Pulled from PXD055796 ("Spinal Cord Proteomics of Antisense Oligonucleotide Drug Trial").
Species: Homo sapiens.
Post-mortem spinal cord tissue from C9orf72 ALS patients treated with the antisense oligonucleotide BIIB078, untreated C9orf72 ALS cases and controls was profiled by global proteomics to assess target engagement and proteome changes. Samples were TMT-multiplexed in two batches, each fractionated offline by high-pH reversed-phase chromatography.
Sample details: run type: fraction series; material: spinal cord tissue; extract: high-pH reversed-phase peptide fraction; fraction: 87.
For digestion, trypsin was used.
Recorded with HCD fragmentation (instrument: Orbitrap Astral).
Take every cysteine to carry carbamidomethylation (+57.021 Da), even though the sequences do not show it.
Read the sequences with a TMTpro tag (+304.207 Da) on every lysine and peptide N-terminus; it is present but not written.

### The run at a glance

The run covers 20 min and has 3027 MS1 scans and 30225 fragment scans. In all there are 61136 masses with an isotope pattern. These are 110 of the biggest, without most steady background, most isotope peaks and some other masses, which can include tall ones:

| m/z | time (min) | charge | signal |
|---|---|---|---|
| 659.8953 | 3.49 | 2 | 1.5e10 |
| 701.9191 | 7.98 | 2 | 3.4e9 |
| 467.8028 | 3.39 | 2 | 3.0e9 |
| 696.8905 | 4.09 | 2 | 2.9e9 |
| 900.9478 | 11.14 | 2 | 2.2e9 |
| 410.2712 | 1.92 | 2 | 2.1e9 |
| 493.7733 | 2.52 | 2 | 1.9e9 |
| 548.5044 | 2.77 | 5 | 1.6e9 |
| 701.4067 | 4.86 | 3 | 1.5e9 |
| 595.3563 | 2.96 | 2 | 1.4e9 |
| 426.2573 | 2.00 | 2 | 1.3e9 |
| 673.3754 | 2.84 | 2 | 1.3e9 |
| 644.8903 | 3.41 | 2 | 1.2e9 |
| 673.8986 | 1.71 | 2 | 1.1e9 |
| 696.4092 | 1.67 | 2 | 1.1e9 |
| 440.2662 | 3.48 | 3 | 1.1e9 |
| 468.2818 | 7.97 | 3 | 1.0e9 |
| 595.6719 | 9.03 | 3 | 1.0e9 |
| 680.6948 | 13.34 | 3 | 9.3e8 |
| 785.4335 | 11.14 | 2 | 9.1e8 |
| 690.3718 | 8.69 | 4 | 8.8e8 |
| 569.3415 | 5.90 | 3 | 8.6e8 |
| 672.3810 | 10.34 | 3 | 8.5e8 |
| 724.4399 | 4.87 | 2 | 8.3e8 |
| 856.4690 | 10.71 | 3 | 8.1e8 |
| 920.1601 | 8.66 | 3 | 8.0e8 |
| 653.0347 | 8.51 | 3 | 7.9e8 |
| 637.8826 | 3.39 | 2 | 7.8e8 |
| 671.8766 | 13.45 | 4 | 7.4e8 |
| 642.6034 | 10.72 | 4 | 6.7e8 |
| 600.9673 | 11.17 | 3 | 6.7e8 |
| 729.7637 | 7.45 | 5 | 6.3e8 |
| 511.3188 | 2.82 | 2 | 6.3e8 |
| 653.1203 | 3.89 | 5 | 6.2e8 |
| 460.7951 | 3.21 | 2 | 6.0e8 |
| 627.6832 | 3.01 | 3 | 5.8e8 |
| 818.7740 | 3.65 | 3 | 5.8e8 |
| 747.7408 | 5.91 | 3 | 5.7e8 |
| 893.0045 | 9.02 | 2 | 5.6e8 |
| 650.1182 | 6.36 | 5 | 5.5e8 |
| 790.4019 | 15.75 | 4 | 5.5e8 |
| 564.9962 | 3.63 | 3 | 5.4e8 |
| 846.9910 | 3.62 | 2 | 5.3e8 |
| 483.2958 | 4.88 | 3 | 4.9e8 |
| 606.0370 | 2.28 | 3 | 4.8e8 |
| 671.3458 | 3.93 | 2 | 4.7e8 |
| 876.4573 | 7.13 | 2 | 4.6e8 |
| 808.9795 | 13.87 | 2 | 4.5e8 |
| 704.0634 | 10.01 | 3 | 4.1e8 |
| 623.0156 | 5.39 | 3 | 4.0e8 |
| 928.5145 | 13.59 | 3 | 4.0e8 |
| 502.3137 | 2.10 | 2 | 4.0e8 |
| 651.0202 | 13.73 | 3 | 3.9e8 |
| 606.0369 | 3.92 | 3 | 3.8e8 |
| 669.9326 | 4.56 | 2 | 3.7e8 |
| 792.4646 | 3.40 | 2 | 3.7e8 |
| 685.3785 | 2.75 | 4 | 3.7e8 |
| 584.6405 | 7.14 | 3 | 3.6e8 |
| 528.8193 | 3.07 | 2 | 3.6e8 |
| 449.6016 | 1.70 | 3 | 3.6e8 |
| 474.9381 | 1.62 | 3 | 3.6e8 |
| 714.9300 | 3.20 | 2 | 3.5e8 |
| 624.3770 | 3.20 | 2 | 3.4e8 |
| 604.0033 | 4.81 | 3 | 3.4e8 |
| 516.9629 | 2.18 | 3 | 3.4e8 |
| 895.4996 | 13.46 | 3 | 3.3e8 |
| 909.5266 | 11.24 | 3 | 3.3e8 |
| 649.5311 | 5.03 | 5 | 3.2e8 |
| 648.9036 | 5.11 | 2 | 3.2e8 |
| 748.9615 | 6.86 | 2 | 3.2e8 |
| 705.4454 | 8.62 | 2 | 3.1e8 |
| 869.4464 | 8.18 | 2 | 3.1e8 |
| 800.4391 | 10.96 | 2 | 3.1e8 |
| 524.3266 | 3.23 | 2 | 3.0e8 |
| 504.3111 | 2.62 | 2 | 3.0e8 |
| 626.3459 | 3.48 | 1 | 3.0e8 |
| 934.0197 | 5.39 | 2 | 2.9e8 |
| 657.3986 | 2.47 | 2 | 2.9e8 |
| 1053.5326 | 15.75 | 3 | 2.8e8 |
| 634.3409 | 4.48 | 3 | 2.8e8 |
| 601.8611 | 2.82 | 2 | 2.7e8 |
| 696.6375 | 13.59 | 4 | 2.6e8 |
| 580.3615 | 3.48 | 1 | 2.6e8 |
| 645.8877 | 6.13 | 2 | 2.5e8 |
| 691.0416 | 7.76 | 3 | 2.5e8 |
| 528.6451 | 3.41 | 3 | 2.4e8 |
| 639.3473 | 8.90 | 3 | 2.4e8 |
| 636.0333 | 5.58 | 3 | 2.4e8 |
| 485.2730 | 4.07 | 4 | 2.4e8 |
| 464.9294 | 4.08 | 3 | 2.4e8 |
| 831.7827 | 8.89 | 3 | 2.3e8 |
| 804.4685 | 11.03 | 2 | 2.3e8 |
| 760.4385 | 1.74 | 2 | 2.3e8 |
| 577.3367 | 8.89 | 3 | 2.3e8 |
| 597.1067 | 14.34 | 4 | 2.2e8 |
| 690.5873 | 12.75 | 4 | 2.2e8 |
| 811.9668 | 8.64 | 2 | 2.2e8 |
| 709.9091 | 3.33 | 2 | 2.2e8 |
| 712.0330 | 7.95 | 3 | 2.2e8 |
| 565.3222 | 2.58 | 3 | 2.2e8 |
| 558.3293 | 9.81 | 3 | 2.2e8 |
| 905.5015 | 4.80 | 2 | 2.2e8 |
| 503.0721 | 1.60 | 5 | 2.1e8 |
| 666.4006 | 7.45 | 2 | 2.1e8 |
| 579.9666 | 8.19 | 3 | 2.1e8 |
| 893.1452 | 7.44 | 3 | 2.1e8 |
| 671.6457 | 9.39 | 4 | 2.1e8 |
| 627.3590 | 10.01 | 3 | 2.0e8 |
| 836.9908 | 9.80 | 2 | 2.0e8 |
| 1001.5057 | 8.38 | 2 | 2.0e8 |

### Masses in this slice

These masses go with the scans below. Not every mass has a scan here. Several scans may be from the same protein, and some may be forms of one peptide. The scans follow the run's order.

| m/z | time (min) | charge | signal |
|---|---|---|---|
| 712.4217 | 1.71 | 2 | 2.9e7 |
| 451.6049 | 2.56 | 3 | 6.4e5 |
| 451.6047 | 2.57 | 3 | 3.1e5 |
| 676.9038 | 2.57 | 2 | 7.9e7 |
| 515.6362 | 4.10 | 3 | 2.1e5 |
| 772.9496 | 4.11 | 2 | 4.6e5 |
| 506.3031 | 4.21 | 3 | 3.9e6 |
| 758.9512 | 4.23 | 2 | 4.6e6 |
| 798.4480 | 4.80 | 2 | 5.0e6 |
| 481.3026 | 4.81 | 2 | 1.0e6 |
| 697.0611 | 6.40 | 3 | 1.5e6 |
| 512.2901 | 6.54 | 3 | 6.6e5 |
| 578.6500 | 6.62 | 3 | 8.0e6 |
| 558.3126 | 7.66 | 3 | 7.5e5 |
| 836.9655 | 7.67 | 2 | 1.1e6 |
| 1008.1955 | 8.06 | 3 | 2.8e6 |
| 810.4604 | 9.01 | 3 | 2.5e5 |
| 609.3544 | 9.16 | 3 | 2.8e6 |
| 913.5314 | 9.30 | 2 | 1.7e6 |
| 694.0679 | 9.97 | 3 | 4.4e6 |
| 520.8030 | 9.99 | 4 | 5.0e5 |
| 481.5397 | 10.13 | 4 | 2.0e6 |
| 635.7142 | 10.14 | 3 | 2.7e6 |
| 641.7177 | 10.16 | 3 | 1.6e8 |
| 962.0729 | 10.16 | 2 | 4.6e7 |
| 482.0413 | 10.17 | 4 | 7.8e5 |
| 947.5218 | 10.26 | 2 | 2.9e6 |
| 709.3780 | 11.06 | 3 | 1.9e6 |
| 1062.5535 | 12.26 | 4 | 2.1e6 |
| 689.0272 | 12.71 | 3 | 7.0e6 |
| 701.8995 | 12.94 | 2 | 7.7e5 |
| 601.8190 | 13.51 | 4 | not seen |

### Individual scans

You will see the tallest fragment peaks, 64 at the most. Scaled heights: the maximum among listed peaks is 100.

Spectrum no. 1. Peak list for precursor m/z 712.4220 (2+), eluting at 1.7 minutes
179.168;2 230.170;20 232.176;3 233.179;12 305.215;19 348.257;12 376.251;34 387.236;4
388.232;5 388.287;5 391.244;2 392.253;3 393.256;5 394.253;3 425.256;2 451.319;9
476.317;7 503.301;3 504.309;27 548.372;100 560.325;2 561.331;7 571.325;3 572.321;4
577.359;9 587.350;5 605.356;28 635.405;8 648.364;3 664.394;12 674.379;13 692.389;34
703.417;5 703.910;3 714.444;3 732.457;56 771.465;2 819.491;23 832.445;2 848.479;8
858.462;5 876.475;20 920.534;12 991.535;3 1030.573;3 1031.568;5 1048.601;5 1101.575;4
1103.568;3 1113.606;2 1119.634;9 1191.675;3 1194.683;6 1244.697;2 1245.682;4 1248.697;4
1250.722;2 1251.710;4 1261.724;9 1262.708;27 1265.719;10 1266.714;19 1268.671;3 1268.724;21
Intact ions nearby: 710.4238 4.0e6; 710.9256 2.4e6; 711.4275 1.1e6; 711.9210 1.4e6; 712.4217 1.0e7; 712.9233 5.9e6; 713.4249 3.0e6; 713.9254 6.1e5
Marked peaks:
548.372: y2
732.457: y4
376.251: b1
692.389: b4
605.356: b3
504.309: b2
819.491: y5
876.475: b6
305.215: intact tag
674.379: b4-H2O
664.394: a4
920.534: y6
348.257: a1
451.319: y1
577.359: a3
635.405: y3
848.479: a6
476.317: a2
858.462: b6-H2O
703.417: prec-H2O++
1048.601: y7
587.350: b3-H2O
1031.568: y7-NH3
703.910: prec-NH3++
714.444: y4-H2O
Peptide call: AQTSPSPK (firm, 99%)

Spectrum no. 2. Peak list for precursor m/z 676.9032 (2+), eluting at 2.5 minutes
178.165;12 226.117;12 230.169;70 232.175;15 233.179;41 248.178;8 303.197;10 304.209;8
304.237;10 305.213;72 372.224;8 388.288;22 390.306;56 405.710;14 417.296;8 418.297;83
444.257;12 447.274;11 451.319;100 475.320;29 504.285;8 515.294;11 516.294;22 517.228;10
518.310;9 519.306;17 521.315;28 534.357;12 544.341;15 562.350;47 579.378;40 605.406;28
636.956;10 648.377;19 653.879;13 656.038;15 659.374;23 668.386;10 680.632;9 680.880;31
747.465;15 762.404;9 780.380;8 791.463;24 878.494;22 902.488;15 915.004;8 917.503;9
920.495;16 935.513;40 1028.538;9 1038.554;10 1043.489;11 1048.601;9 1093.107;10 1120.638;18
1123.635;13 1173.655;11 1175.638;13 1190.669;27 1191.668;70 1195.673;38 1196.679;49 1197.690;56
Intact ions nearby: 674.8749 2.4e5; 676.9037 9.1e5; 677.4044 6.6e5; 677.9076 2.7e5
Marked peaks:
451.319: y1
418.297: b1
305.213: intact tag
390.306: a1
562.350: b3
579.378: y2
935.513: y6
475.320: b2
791.463: y4
659.374: b4-H2O
878.494: y5
544.341: b3-H2O
902.488: b6
534.357: a3
668.386: prec-NH3++
917.503: y6-H2O
Peptide call: LGSDPQK (good, 90%) / LGSPDQK (speculative, 5%)
Two adjacent residues could be the other way round.

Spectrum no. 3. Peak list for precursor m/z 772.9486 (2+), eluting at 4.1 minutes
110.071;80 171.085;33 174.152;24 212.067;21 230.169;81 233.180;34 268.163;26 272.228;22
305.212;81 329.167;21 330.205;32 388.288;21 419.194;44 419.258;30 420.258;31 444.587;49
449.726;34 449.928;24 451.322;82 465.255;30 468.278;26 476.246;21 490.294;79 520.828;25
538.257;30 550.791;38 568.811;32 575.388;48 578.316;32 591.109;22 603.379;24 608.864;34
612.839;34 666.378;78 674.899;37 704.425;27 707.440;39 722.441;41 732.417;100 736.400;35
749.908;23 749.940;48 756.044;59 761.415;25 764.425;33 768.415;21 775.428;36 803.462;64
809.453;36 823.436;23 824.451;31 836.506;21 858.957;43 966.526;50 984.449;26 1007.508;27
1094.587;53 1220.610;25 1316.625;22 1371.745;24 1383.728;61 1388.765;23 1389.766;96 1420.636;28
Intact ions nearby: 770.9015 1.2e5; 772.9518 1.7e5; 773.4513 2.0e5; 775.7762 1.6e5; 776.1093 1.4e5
Marked peaks:
732.417: b4
451.322: y1
490.294: b2
803.462: b5
1094.587: b7
966.526: b6
575.388: a3
419.258: b1
704.425: a4
603.379: b3
Peptide call: NALEAYQK (firm, 99%)

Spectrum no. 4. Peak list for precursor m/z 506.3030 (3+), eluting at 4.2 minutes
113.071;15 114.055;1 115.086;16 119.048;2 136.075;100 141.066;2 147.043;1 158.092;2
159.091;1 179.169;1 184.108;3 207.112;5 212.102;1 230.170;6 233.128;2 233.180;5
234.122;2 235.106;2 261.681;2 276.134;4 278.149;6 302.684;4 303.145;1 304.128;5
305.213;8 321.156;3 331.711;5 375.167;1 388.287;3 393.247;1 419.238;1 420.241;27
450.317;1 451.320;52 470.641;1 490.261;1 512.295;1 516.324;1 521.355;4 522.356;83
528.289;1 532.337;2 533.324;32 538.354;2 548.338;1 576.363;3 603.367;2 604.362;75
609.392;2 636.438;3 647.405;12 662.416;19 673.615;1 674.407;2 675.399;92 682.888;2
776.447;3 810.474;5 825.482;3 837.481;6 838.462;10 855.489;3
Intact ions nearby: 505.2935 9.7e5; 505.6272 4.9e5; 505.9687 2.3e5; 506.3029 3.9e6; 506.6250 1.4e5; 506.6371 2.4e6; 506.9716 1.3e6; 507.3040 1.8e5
Marked peaks:
136.075: imm Y
675.399: b4
522.356: y2
604.362: b3
451.320: y1
533.324: b2
420.241: b1
662.416: y3-NH3
647.405: a4
838.462: b5
305.213: intact tag
207.112: internal AY-CO
331.711: y3-NH3++
321.156: internal YR(+0.98)
825.482: y4-NH3
576.363: a3
261.681: y2++
235.106: internal AY
Peptide call: DIAAYR(+0.98)AK (good, 90%)

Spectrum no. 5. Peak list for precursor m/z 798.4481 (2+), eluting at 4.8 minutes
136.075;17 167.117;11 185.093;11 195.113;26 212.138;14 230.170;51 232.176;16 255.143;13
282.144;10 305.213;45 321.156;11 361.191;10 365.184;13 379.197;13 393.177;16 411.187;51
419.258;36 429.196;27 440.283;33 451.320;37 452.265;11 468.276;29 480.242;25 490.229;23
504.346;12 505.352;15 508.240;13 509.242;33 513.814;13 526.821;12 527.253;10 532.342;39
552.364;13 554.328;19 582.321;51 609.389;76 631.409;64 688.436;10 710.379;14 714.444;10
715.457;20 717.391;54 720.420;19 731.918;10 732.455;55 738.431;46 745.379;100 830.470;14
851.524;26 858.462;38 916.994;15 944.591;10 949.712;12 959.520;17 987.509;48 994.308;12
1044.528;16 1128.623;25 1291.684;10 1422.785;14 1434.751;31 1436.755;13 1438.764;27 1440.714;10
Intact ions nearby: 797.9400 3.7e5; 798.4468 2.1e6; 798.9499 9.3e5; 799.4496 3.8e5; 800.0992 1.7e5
Marked peaks:
745.379: b3
609.389: y3
717.391: a3
582.321: b2
987.509: b5
738.431: y4
305.213: intact tag
858.462: b4
451.320: y1
440.283: a1
468.276: b1
851.524: y5
1128.623: y7
554.328: a2
720.420: y4-H2O
959.520: a5
136.075: imm Y
1044.528: b6
830.470: a4
552.364: y2
Peptide call: YNYIEGTK (firm, 99%)

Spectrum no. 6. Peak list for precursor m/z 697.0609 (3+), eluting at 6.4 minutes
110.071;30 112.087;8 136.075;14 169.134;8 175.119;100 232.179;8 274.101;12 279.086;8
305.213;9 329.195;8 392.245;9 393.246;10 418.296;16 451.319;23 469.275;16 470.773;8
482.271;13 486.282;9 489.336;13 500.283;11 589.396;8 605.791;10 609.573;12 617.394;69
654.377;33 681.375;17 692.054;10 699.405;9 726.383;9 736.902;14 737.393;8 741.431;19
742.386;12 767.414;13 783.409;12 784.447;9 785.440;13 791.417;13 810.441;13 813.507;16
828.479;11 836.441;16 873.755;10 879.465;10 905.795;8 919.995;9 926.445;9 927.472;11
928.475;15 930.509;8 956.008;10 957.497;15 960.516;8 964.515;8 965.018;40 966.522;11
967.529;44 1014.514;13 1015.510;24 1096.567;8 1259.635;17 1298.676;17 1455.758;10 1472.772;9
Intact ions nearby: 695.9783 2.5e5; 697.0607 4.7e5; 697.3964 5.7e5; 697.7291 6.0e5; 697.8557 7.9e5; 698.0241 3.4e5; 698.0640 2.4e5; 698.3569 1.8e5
Marked peaks:
175.119: y1
617.394: b3
967.529: y8-NH3
1259.635: y10-NH3
813.507: b5
836.441: y14++
418.296: b1
136.075: imm Y
736.902: y12++
767.414: y6-NH3
489.336: b2
482.271: y4-H2O
500.283: y4
1455.758: y12-NH3
1472.772: y12
784.447: y6
305.213: intact tag
1096.567: y9-NH3
112.087: imm R-NH3
589.396: a3
Peptide call: LAQPVYETVQRPLDR (firm, 99%)

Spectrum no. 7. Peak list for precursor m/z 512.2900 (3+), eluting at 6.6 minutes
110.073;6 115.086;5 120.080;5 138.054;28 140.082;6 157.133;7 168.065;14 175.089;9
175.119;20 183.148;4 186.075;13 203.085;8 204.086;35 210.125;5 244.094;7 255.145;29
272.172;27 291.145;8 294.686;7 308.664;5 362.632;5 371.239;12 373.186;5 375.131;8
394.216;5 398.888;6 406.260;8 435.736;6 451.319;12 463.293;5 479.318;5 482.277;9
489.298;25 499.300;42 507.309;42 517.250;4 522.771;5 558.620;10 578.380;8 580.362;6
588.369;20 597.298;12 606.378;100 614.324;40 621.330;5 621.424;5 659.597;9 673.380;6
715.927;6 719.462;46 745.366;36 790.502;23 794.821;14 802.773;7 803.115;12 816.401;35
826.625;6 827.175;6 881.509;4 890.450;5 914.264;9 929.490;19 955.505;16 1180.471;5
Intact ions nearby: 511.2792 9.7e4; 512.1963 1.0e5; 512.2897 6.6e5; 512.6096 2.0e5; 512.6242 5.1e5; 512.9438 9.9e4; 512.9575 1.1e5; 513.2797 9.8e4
Marked peaks:
606.378: b3
719.462: b4
507.309: b2
499.300: y4
614.324: y5
745.366: y6
816.401: y7
255.145: y2-NH3
272.172: y2
489.298: b2-H2O
790.502: b5
588.369: b3-H2O
175.119: y1
929.490: y8
371.239: y3
597.298: y5-NH3
175.089: internal AM-CO
482.277: y4-NH3
406.260: b1
578.380: a3
375.131: internal MDQ
203.085: internal AM
244.094: internal DQ
479.318: a2
373.186: y6++
Peptide call: TTVLAMDQVPR (firm, 99%)

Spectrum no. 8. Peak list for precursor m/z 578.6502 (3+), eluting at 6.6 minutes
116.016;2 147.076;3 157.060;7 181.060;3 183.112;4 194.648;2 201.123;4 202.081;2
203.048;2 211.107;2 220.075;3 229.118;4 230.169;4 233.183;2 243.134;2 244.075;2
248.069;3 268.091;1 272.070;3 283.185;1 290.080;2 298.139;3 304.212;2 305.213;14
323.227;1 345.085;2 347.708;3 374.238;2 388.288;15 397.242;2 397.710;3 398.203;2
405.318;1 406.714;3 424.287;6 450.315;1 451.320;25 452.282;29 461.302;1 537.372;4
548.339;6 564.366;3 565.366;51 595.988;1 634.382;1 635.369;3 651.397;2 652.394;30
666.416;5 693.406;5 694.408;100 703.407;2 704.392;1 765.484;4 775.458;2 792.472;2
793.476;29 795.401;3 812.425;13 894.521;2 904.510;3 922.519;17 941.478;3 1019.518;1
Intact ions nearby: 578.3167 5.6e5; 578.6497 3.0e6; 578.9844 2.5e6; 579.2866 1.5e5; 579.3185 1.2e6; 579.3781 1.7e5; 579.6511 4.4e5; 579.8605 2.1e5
Marked peaks:
694.408: b3
565.366: b2
652.394: y3
793.476: b4
452.282: b1
451.320: y1
922.519: b5
305.213: intact tag
812.425: y4
424.287: a1
548.339: y2-NH3
666.416: a3
229.118: internal EV
765.484: a4
537.372: a2
201.123: internal EV-CO
635.369: y3-NH3
272.070: internal EC-H2O
795.401: y4-NH3
406.714: y4++
220.075: internal CS-CO
397.710: y4-H2O++
248.069: internal CS
904.510: b5-H2O
211.107: internal EV-H2O
894.521: a5
290.080: internal EC
202.081: internal SN
775.458: b4-H2O
243.134: internal IE
398.203: y4-NH3++
283.185: y2++
634.382: y3-H2O
Peptide call: FIEVECSNK (firm, 99%)

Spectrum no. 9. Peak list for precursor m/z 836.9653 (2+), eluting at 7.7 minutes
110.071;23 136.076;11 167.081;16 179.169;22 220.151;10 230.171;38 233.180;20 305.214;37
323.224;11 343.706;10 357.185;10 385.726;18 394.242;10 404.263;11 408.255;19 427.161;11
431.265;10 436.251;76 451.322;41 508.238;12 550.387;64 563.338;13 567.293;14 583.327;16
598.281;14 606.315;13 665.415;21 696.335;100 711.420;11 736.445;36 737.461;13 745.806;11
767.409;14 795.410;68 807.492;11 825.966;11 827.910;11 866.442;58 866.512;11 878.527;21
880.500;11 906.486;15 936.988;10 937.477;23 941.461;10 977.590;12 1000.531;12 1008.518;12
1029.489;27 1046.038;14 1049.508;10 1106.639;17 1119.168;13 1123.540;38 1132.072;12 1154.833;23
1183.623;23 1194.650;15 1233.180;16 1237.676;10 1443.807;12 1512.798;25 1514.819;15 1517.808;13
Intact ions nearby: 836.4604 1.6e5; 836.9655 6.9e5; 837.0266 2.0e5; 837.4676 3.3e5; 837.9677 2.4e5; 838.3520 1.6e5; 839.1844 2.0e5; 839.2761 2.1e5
Marked peaks:
696.335: b3
436.251: b1
795.410: b4
550.387: y2
866.442: b5
451.322: y1
1123.540: b8
305.214: intact tag
736.445: y4
937.477: b6
878.527: y6
665.415: y3
408.255: a1
1106.639: y8
767.409: a4
567.293: b2
977.590: y7
1008.518: b7
807.492: y5
1237.676: y9
Peptide call: MMEVAAADVK (firm, 99%)

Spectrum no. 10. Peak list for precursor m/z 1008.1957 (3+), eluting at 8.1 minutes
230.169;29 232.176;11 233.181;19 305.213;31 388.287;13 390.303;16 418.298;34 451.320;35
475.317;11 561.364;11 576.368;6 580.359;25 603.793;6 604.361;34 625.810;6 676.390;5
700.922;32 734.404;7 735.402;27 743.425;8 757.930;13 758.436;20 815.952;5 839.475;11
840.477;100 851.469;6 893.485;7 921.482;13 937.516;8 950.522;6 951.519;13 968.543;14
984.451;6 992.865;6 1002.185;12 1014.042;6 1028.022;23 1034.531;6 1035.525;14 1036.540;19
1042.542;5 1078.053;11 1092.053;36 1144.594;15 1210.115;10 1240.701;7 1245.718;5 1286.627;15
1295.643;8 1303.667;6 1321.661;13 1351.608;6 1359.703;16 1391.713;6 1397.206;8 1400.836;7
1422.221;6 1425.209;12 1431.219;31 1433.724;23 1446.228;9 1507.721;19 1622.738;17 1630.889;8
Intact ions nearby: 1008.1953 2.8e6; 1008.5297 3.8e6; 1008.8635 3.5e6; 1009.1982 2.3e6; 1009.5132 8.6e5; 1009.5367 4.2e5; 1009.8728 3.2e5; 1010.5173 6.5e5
Marked peaks:
840.477: y4
1092.053: b14++
451.320: y1
604.361: b3
418.298: b1
700.922: y6++
305.213: intact tag
735.402: b4
580.359: y2
1028.022: b13++
758.436: y7++
1507.721: b11
1622.738: b12
390.303: a1
1286.627: b17++
1144.594: y14++
968.543: y5
1035.525: b6
1321.661: b9
921.482: b5
951.519: y5-NH3
1002.185: prec-H2O+++
561.364: internal KQ
475.317: b2
1210.115: y15++
1630.889: y8
743.425: y3
937.516: y11++
893.485: a5
1400.836: y6
734.404: internal ADDK
851.469: y9++
950.522: y5-H2O
576.368: a3
676.390: internal DKQ
815.952: y8++
1042.542: y13-H2O++
Peptide call: LGEMWNNTAADDKQPYEK (firm, 99%)

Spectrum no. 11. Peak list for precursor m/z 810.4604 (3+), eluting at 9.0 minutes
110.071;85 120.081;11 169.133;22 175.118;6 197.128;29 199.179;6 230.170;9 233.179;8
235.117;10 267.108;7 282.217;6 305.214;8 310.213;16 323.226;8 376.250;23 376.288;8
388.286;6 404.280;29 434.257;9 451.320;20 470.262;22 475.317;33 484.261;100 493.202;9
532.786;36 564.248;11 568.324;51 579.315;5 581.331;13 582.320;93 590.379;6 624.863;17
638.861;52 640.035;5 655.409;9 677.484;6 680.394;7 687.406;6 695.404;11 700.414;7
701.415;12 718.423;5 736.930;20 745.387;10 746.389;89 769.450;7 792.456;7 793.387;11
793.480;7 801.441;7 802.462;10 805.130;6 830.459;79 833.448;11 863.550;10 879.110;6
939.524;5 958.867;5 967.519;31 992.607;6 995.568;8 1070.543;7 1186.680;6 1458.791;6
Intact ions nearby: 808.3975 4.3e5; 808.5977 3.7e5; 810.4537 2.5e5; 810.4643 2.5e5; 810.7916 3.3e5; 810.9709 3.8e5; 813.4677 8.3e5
Marked peaks:
110.071: imm H
376.250: b1
451.320: y1
833.448: b5
863.550: y5
655.409: b4-CH4SO
305.214: intact tag
769.450: b5-CH4SO
677.484: y3
Peptide call: APM(+15.99)VNPTLGVHEADLLK (good, 90%)

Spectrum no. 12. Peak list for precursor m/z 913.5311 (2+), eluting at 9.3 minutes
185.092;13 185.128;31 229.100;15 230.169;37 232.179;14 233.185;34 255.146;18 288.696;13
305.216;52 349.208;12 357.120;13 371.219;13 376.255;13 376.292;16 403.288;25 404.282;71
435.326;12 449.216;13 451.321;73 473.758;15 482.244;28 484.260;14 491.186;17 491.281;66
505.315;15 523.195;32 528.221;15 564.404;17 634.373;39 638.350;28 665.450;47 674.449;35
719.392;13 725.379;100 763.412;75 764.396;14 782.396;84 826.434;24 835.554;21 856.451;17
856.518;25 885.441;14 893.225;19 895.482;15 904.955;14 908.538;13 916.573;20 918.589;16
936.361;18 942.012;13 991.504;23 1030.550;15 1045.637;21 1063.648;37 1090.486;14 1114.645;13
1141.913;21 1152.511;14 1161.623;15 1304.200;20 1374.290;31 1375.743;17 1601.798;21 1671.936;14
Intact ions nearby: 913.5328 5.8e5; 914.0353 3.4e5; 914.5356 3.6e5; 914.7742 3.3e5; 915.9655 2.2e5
Marked peaks:
763.412: b4
451.321: y1
404.282: b1
305.216: intact tag
665.450: y3
634.373: b3
1063.648: y7
991.504: b6
835.554: y5
1045.637: y7-H2O
1375.743: b10
564.404: y2
376.292: a1
1161.623: b8
Peptide call: VTEEPMGITLK (firm, 99%)

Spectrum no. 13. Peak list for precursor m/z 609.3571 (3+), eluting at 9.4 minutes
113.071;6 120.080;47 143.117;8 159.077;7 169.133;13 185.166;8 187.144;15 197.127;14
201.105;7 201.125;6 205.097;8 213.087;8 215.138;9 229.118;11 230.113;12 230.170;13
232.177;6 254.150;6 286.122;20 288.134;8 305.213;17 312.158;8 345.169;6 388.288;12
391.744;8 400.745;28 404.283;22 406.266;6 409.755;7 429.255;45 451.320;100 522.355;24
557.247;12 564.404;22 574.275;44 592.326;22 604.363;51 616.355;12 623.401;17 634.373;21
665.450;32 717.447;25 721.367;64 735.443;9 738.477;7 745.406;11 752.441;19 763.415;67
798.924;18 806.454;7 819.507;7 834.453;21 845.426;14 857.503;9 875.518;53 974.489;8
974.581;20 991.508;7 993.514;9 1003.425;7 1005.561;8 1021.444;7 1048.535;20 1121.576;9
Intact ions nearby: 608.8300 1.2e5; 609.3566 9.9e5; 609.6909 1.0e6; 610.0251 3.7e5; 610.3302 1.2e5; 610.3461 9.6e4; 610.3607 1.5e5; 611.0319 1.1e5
The same neutral mass as scan 12, at another charge and at about the same time. Shared peaks include that scan's b1, b3, b4, b6, y1, y2 and y3.
Marked peaks:
451.320: y1
763.415: b4
665.450: y3
404.283: b1
564.404: y2
634.373: b3
286.122: internal PMG
1048.535: b7
305.213: intact tag
745.406: b4-H2O
991.508: b6
Peptide call: VTEEPMGITLK (firm, 99%)

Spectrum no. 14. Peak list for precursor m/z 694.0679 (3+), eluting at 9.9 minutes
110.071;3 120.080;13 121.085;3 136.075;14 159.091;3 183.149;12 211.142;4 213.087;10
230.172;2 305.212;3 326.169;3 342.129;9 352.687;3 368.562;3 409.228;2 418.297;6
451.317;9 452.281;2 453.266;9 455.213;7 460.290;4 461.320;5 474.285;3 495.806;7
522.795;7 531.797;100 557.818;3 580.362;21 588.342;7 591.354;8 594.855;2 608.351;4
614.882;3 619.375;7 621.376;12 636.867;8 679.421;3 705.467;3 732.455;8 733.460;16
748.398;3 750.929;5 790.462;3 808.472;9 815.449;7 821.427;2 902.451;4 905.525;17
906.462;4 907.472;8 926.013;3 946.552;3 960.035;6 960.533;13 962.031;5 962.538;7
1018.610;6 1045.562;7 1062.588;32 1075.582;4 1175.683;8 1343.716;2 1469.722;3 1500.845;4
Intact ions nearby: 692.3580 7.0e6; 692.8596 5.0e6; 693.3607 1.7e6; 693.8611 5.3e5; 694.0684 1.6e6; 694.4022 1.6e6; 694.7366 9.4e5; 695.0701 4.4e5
Marked peaks:
531.797: b6++
1062.588: b6
580.362: y2
905.525: y5
120.080: imm F
183.149: internal PL-CO
453.266: y5++
808.472: y4
451.317: y1
636.867: b8++
1175.683: b7
591.354: b2-NH3
815.449: b11++
1045.562: b6-NH3
522.795: b6-H2O++
588.342: b7++
455.213: internal PLED
1018.610: y6
461.320: b1
750.929: b10++
211.142: internal PL
1500.845: b10
305.212: intact tag
121.085: imm F M+1
474.285: b5++
790.462: y4-H2O
326.169: internal DIP
Peptide call: RFPLEDIPLDEK (firm, 99%)

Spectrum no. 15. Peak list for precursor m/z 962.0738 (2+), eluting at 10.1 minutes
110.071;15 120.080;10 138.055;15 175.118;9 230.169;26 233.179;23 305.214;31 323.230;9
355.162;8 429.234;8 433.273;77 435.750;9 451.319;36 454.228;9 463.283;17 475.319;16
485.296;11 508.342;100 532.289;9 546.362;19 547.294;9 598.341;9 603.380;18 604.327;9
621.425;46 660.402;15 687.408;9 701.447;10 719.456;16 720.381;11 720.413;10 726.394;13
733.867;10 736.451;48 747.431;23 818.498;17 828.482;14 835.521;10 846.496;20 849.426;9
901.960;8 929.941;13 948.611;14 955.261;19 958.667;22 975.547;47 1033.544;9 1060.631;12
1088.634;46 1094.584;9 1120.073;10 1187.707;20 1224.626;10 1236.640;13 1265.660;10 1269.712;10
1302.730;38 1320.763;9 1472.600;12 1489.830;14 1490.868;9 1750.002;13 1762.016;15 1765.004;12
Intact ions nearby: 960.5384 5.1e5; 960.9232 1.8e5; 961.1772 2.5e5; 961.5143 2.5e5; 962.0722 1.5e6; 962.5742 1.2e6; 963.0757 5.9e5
Marked peaks:
508.342: y2
433.273: b1
736.451: y4
975.547: b7
1088.634: b8
621.425: y3
1302.730: b10
451.319: y1
305.214: intact tag
747.431: b5
846.496: b6
1187.707: b9
546.362: b2
603.380: b3
818.498: y5-NH3
660.402: b4
828.482: b6-H2O
948.611: y6
1060.631: y7-NH3
835.521: y5
1490.868: y12
1320.763: y10
429.234: internal SVEL
Peptide call: QLGGSVELVDIGK (firm, 99%)

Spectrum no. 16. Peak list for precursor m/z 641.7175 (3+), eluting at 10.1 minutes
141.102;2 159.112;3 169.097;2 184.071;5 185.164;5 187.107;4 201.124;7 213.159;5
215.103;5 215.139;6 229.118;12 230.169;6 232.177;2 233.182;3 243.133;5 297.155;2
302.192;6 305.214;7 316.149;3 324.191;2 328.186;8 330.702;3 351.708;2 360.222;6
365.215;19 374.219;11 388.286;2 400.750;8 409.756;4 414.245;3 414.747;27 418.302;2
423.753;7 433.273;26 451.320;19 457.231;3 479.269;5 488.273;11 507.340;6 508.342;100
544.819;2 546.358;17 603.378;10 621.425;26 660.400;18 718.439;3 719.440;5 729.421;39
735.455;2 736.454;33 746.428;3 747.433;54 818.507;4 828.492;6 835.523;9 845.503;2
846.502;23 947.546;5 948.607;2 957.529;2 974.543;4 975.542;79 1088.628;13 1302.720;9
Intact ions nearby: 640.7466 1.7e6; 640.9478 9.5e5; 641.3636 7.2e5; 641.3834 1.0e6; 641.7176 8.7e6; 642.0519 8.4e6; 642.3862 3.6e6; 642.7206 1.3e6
The same neutral mass as scan 15, in a different charge state and at about the same time. Recurring here: that scan's b8, b10, y1, y2, y3, y4, y5 and y6.
Marked peaks:
508.342: y2
975.542: b7
747.433: b5
729.421: b5-H2O
736.454: y4
433.273: b1
621.425: y3
846.502: b6
451.320: y1
660.400: b4
546.358: b2
1088.628: b8
229.118: internal VE
603.378: b3
1302.720: b10
835.523: y5
328.186: internal LVD
201.124: internal VE-CO
305.214: intact tag
215.139: internal EL-CO
828.492: b6-H2O
243.133: internal EL
947.546: a7
213.159: internal LV
215.103: internal VD
185.164: internal LV-CO
719.440: a5
818.507: a6
187.107: internal SV
718.439: y4-H2O
159.112: internal SV-CO
316.149: internal SVE
457.231: internal ELVD
169.097: internal SV-H2O
948.607: y6
957.529: b7-H2O
Peptide call: QLGGSVELVDIGK (firm, 99%)

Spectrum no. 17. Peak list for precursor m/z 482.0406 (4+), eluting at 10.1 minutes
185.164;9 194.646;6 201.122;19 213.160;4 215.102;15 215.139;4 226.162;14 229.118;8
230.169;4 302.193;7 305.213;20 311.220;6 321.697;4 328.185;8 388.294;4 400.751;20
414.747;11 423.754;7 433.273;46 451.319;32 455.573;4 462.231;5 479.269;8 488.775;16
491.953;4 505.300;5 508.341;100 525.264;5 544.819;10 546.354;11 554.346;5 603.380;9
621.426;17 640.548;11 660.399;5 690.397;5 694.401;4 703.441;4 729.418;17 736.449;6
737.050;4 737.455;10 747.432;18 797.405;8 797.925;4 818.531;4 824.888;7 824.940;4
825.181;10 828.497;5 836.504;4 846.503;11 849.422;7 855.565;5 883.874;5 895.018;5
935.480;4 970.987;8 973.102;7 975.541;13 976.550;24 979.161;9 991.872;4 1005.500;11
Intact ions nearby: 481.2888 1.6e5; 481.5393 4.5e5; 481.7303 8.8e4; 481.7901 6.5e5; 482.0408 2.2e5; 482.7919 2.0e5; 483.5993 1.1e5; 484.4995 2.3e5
Marked peaks:
508.341: y2
433.273: b1
451.319: y1
976.550: b7 M+1
305.213: intact tag
201.122: internal VE-CO
747.432: b5
729.418: b5-H2O
621.426: y3
215.102: internal VD
226.162: y1++
975.541: b7
846.503: b6
546.354: b2
737.455: y4 M+1
603.380: b3
185.164: internal LV-CO
328.185: internal LVD
229.118: internal VE
736.449: y4
311.220: y3++
828.497: b6-H2O
660.399: b4
213.160: internal LV
Peptide call: QLGGSVELVDIGK via the M+2 peak (firm, 99%)

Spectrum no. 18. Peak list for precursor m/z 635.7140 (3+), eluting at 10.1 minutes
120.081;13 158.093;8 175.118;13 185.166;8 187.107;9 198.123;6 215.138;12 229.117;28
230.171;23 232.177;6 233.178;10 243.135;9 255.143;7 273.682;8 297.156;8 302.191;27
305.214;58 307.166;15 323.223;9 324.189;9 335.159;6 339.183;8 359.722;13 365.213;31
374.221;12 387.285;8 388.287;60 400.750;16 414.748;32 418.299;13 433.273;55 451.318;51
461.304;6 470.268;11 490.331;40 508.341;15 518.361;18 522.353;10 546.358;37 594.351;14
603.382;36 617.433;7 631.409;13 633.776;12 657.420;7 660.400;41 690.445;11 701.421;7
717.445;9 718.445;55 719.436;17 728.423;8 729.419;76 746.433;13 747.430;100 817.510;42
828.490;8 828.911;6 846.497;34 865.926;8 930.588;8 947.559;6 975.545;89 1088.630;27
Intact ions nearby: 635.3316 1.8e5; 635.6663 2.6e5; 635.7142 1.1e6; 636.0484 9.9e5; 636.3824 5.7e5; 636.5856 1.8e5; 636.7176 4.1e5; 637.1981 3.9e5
Compared with scan 16, this peptide measures about 18.01 Da lighter. Shared peaks include that scan's b3, b4, b5, b6, b7, b8, y1 and y2. Shifted by that mass: that scan's y4 to 718.445, y5 to 817.510, y6 to 930.588.
Marked peaks:
747.430: b5
975.545: b7
729.419: b5-H2O
305.214: intact tag
433.273: b1
718.445: y4
451.318: y1
817.510: y5
660.400: b4
490.331: y2-H2O
546.358: b2
603.382: b3
846.497: b6
229.117: internal VE
1088.630: b8
518.361: a2
719.436: a5
400.750: y5-NH3++
508.341: y2
359.722: y4++
215.138: internal EL-CO
243.135: internal EL
187.107: internal SV
828.490: b6-H2O
728.423: y12-NH3++
930.588: y6
701.421: y4-NH3
Peptide call: QLGGSVELVD(-18.01)IGK (good, 85%) / anything else (speculative, 15%)

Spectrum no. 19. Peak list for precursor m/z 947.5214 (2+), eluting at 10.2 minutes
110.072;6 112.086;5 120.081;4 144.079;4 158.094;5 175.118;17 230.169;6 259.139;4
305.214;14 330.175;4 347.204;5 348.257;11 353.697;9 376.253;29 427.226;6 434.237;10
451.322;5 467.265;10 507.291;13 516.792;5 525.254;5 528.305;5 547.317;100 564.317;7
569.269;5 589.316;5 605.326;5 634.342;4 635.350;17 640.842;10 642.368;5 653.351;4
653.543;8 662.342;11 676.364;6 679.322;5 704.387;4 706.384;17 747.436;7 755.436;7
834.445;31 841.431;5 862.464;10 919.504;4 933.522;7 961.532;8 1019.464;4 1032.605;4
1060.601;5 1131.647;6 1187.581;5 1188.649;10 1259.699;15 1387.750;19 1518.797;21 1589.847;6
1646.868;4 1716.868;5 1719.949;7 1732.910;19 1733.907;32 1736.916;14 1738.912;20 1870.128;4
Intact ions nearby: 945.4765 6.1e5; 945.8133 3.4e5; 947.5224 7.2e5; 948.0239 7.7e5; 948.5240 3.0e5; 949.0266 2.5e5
Marked peaks:
547.317: y5
834.445: b6
376.253: b1
1518.797: y15
1387.750: y14
706.384: b5
635.350: b4
175.118: y1
1259.699: y12
305.214: intact tag
507.291: b2
662.342: y6
348.257: a1
1188.649: y11
862.464: y8
434.237: y4
961.532: y9
933.522: b7
564.317: b3
1719.949: b15
1131.647: b9
1060.601: y10
158.094: y1-NH3
347.204: y3
112.086: imm R-NH3
330.175: y3-NH3
259.139: y2-NH3
Peptide call: AMGAAQVVVTDLSATR (firm, 99%)

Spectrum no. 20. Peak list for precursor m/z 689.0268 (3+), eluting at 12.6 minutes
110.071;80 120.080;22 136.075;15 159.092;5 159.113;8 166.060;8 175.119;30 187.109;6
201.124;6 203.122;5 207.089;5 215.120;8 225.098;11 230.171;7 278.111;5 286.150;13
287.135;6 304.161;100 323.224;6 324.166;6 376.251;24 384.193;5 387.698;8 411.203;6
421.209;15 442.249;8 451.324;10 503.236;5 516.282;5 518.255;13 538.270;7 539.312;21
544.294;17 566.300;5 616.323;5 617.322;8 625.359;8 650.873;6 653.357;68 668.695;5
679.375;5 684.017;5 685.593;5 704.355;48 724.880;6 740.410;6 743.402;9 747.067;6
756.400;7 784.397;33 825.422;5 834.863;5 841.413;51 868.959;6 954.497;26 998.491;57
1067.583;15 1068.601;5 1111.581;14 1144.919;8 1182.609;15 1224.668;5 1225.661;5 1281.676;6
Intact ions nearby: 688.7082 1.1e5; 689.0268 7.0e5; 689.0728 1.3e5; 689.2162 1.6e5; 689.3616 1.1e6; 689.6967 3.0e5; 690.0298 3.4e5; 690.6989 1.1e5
Marked peaks:
304.161: y2
110.071: imm H
653.357: b3
998.491: b6
841.413: y7
704.355: y6
784.397: b4
175.119: y1
954.497: y8
376.251: b1
539.312: b2
1182.609: y10
1067.583: y9
136.075: imm Y
421.209: y7++
1111.581: b7
286.150: y2-H2O
518.255: y4
225.098: internal HS
625.359: a3
617.322: y5
159.113: internal SV-CO
756.400: a4
724.880: b10++
324.166: internal HSV
1281.676: y11
287.135: y2-NH3
187.109: internal SV
278.111: internal YN
207.089: internal HS-H2O
1225.661: b8 M+1
1224.668: b8
Peptide call: AYNMVDIIHSVVDER (firm, 99%)

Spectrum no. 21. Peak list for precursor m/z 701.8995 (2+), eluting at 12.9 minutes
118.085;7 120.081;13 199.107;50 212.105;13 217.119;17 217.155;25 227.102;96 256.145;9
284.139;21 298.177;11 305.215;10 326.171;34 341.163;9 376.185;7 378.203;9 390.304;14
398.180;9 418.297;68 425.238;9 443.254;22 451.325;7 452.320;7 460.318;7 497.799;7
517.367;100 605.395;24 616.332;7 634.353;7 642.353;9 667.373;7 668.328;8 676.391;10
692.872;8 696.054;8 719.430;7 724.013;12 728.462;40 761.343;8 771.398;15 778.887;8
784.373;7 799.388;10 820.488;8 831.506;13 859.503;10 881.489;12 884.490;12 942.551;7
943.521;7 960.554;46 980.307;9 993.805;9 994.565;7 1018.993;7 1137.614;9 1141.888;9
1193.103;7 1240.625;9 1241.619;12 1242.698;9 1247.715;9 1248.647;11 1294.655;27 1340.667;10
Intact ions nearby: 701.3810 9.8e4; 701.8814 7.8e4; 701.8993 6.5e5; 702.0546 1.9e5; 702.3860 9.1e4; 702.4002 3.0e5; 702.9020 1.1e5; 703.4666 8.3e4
Marked peaks:
517.367: b2
418.297: b1
960.554: b6
728.462: b4
326.171: internal PEV
217.155: y2
443.254: y4
390.304: a1
831.506: a5
305.215: intact tag
859.503: b5
425.238: y4-H2O
118.085: y1
942.551: b6-H2O
943.521: b6-NH3
Peptide call: LVPNMTPEVV (firm, 99%)

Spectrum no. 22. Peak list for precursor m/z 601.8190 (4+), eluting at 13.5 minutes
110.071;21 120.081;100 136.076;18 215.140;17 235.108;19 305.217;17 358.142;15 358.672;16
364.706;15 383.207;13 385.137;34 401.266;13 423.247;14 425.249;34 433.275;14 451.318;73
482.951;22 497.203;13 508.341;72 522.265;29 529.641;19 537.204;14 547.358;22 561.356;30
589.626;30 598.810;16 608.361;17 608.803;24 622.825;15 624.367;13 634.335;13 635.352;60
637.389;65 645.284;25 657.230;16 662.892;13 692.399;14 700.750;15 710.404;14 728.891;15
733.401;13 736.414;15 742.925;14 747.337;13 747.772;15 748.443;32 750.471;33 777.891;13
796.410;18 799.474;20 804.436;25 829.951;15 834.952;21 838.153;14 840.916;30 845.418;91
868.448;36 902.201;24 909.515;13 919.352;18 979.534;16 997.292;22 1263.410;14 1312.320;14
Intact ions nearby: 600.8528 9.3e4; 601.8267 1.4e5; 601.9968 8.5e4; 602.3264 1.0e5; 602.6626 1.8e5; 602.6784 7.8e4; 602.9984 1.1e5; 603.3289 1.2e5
Marked peaks:
120.081: imm F
451.318: y1
508.341: y2
637.389: y3
635.352: b3
385.137: internal PGDD
750.471: y4
748.443: b4
522.265: b2
645.284: internal PGDDFL
634.335: y8-H2O++
777.891: y11++
Peptide call: CGILTPGDDFLCLEGK via the M+1 peak (firm, 99%)

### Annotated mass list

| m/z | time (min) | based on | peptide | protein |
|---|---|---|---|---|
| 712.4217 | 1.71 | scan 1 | AQTSPSPK | ATP5F1B |
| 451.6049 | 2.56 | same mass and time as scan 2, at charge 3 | LGSDPQK | CNDP2 |
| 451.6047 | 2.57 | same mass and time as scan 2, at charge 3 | LGSDPQK | CNDP2 |
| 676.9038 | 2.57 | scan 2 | LGSDPQK | CNDP2 |
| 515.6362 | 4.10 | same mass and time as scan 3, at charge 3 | NALEAYQK | CNDP2 |
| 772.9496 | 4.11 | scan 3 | NALEAYQK | CNDP2 |
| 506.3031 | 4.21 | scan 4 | DIAAYR(+0.98)AK | HMGB1 (or a close relative) |
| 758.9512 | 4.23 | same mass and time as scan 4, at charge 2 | DIAAYR(+0.98)AK | HMGB1 (or a close relative) |
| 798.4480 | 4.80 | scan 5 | YNYIEGTK | CNDP2 |
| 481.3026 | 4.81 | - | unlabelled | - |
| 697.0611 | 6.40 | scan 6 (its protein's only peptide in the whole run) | LAQPVYETVQRPLDR | DUS2 (rests on one peptide) |
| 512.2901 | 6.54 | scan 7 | TTVLAMDQVPR | NNT |
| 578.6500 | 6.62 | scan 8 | FIEVECSNK | CNDP2 |
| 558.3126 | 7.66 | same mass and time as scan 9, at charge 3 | MMEVAAADVK | CNDP2 |
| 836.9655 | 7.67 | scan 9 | MMEVAAADVK | CNDP2 |
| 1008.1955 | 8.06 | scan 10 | LGEMWNNTAADDKQPYEK | HMGB1 |
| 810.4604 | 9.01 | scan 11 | APM(+15.99)VNPTLGVHEADLLK | NNT |
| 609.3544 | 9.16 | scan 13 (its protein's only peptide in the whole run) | VTEEPMGITLK | MPP1 (rests on one peptide) |
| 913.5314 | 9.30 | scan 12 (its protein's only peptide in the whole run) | VTEEPMGITLK | MPP1 (rests on one peptide) |
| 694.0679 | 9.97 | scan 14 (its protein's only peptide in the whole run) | RFPLEDIPLDEK | AGPAT3 (rests on one peptide) |
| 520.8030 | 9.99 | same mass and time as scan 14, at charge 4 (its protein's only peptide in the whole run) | RFPLEDIPLDEK | AGPAT3 (rests on one peptide) |
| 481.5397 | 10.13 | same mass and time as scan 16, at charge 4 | QLGGSVELVDIGK | CNDP2 |
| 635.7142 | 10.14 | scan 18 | QLGGSVELVD(-18.01)IGK | CNDP2 |
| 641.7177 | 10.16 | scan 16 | QLGGSVELVDIGK | CNDP2 |
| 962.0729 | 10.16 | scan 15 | QLGGSVELVDIGK | CNDP2 |
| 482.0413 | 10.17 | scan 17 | QLGGSVELVDIGK via the M+2 peak | CNDP2 |
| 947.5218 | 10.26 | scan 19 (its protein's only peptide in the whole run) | AMGAAQVVVTDLSATR | SORD (rests on one peptide) |
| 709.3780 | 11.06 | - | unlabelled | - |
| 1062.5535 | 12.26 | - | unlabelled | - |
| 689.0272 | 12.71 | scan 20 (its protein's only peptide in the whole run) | AYNMVDIIHSVVDER | PCCB (rests on one peptide) |
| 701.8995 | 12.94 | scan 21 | LVPNMTPEVV | CNDP2 |
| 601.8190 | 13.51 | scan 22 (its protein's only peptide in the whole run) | CGILTPGDDFLCLEGK via the M+1 peak | ATP2B4 (rests on one peptide) |

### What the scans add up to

- Scans 2, 3, 5, 8, 9, 15, 16, 17, 18 and 21: 7 peptides of Cytosolic non-specific dipeptidase (CNDP2, Q96KP4). These scans cover residues 44-66, 85-91, 142-149, 217-225, 344-353 and 454-461 of its 475 residues.
- Scans 4 and 10: 2 peptides of High mobility group protein B1 (HMGB1, P09429). These scans cover residues 129-146 and 158-165 of its 215 residues. 1 of the peptides could also come from a close relative.
- Scans 7 and 11: 2 peptides of NAD(P) transhydrogenase, mitochondrial (NNT, Q13423). These scans cover residues 130-146 and 172-182 of its 1086 residues.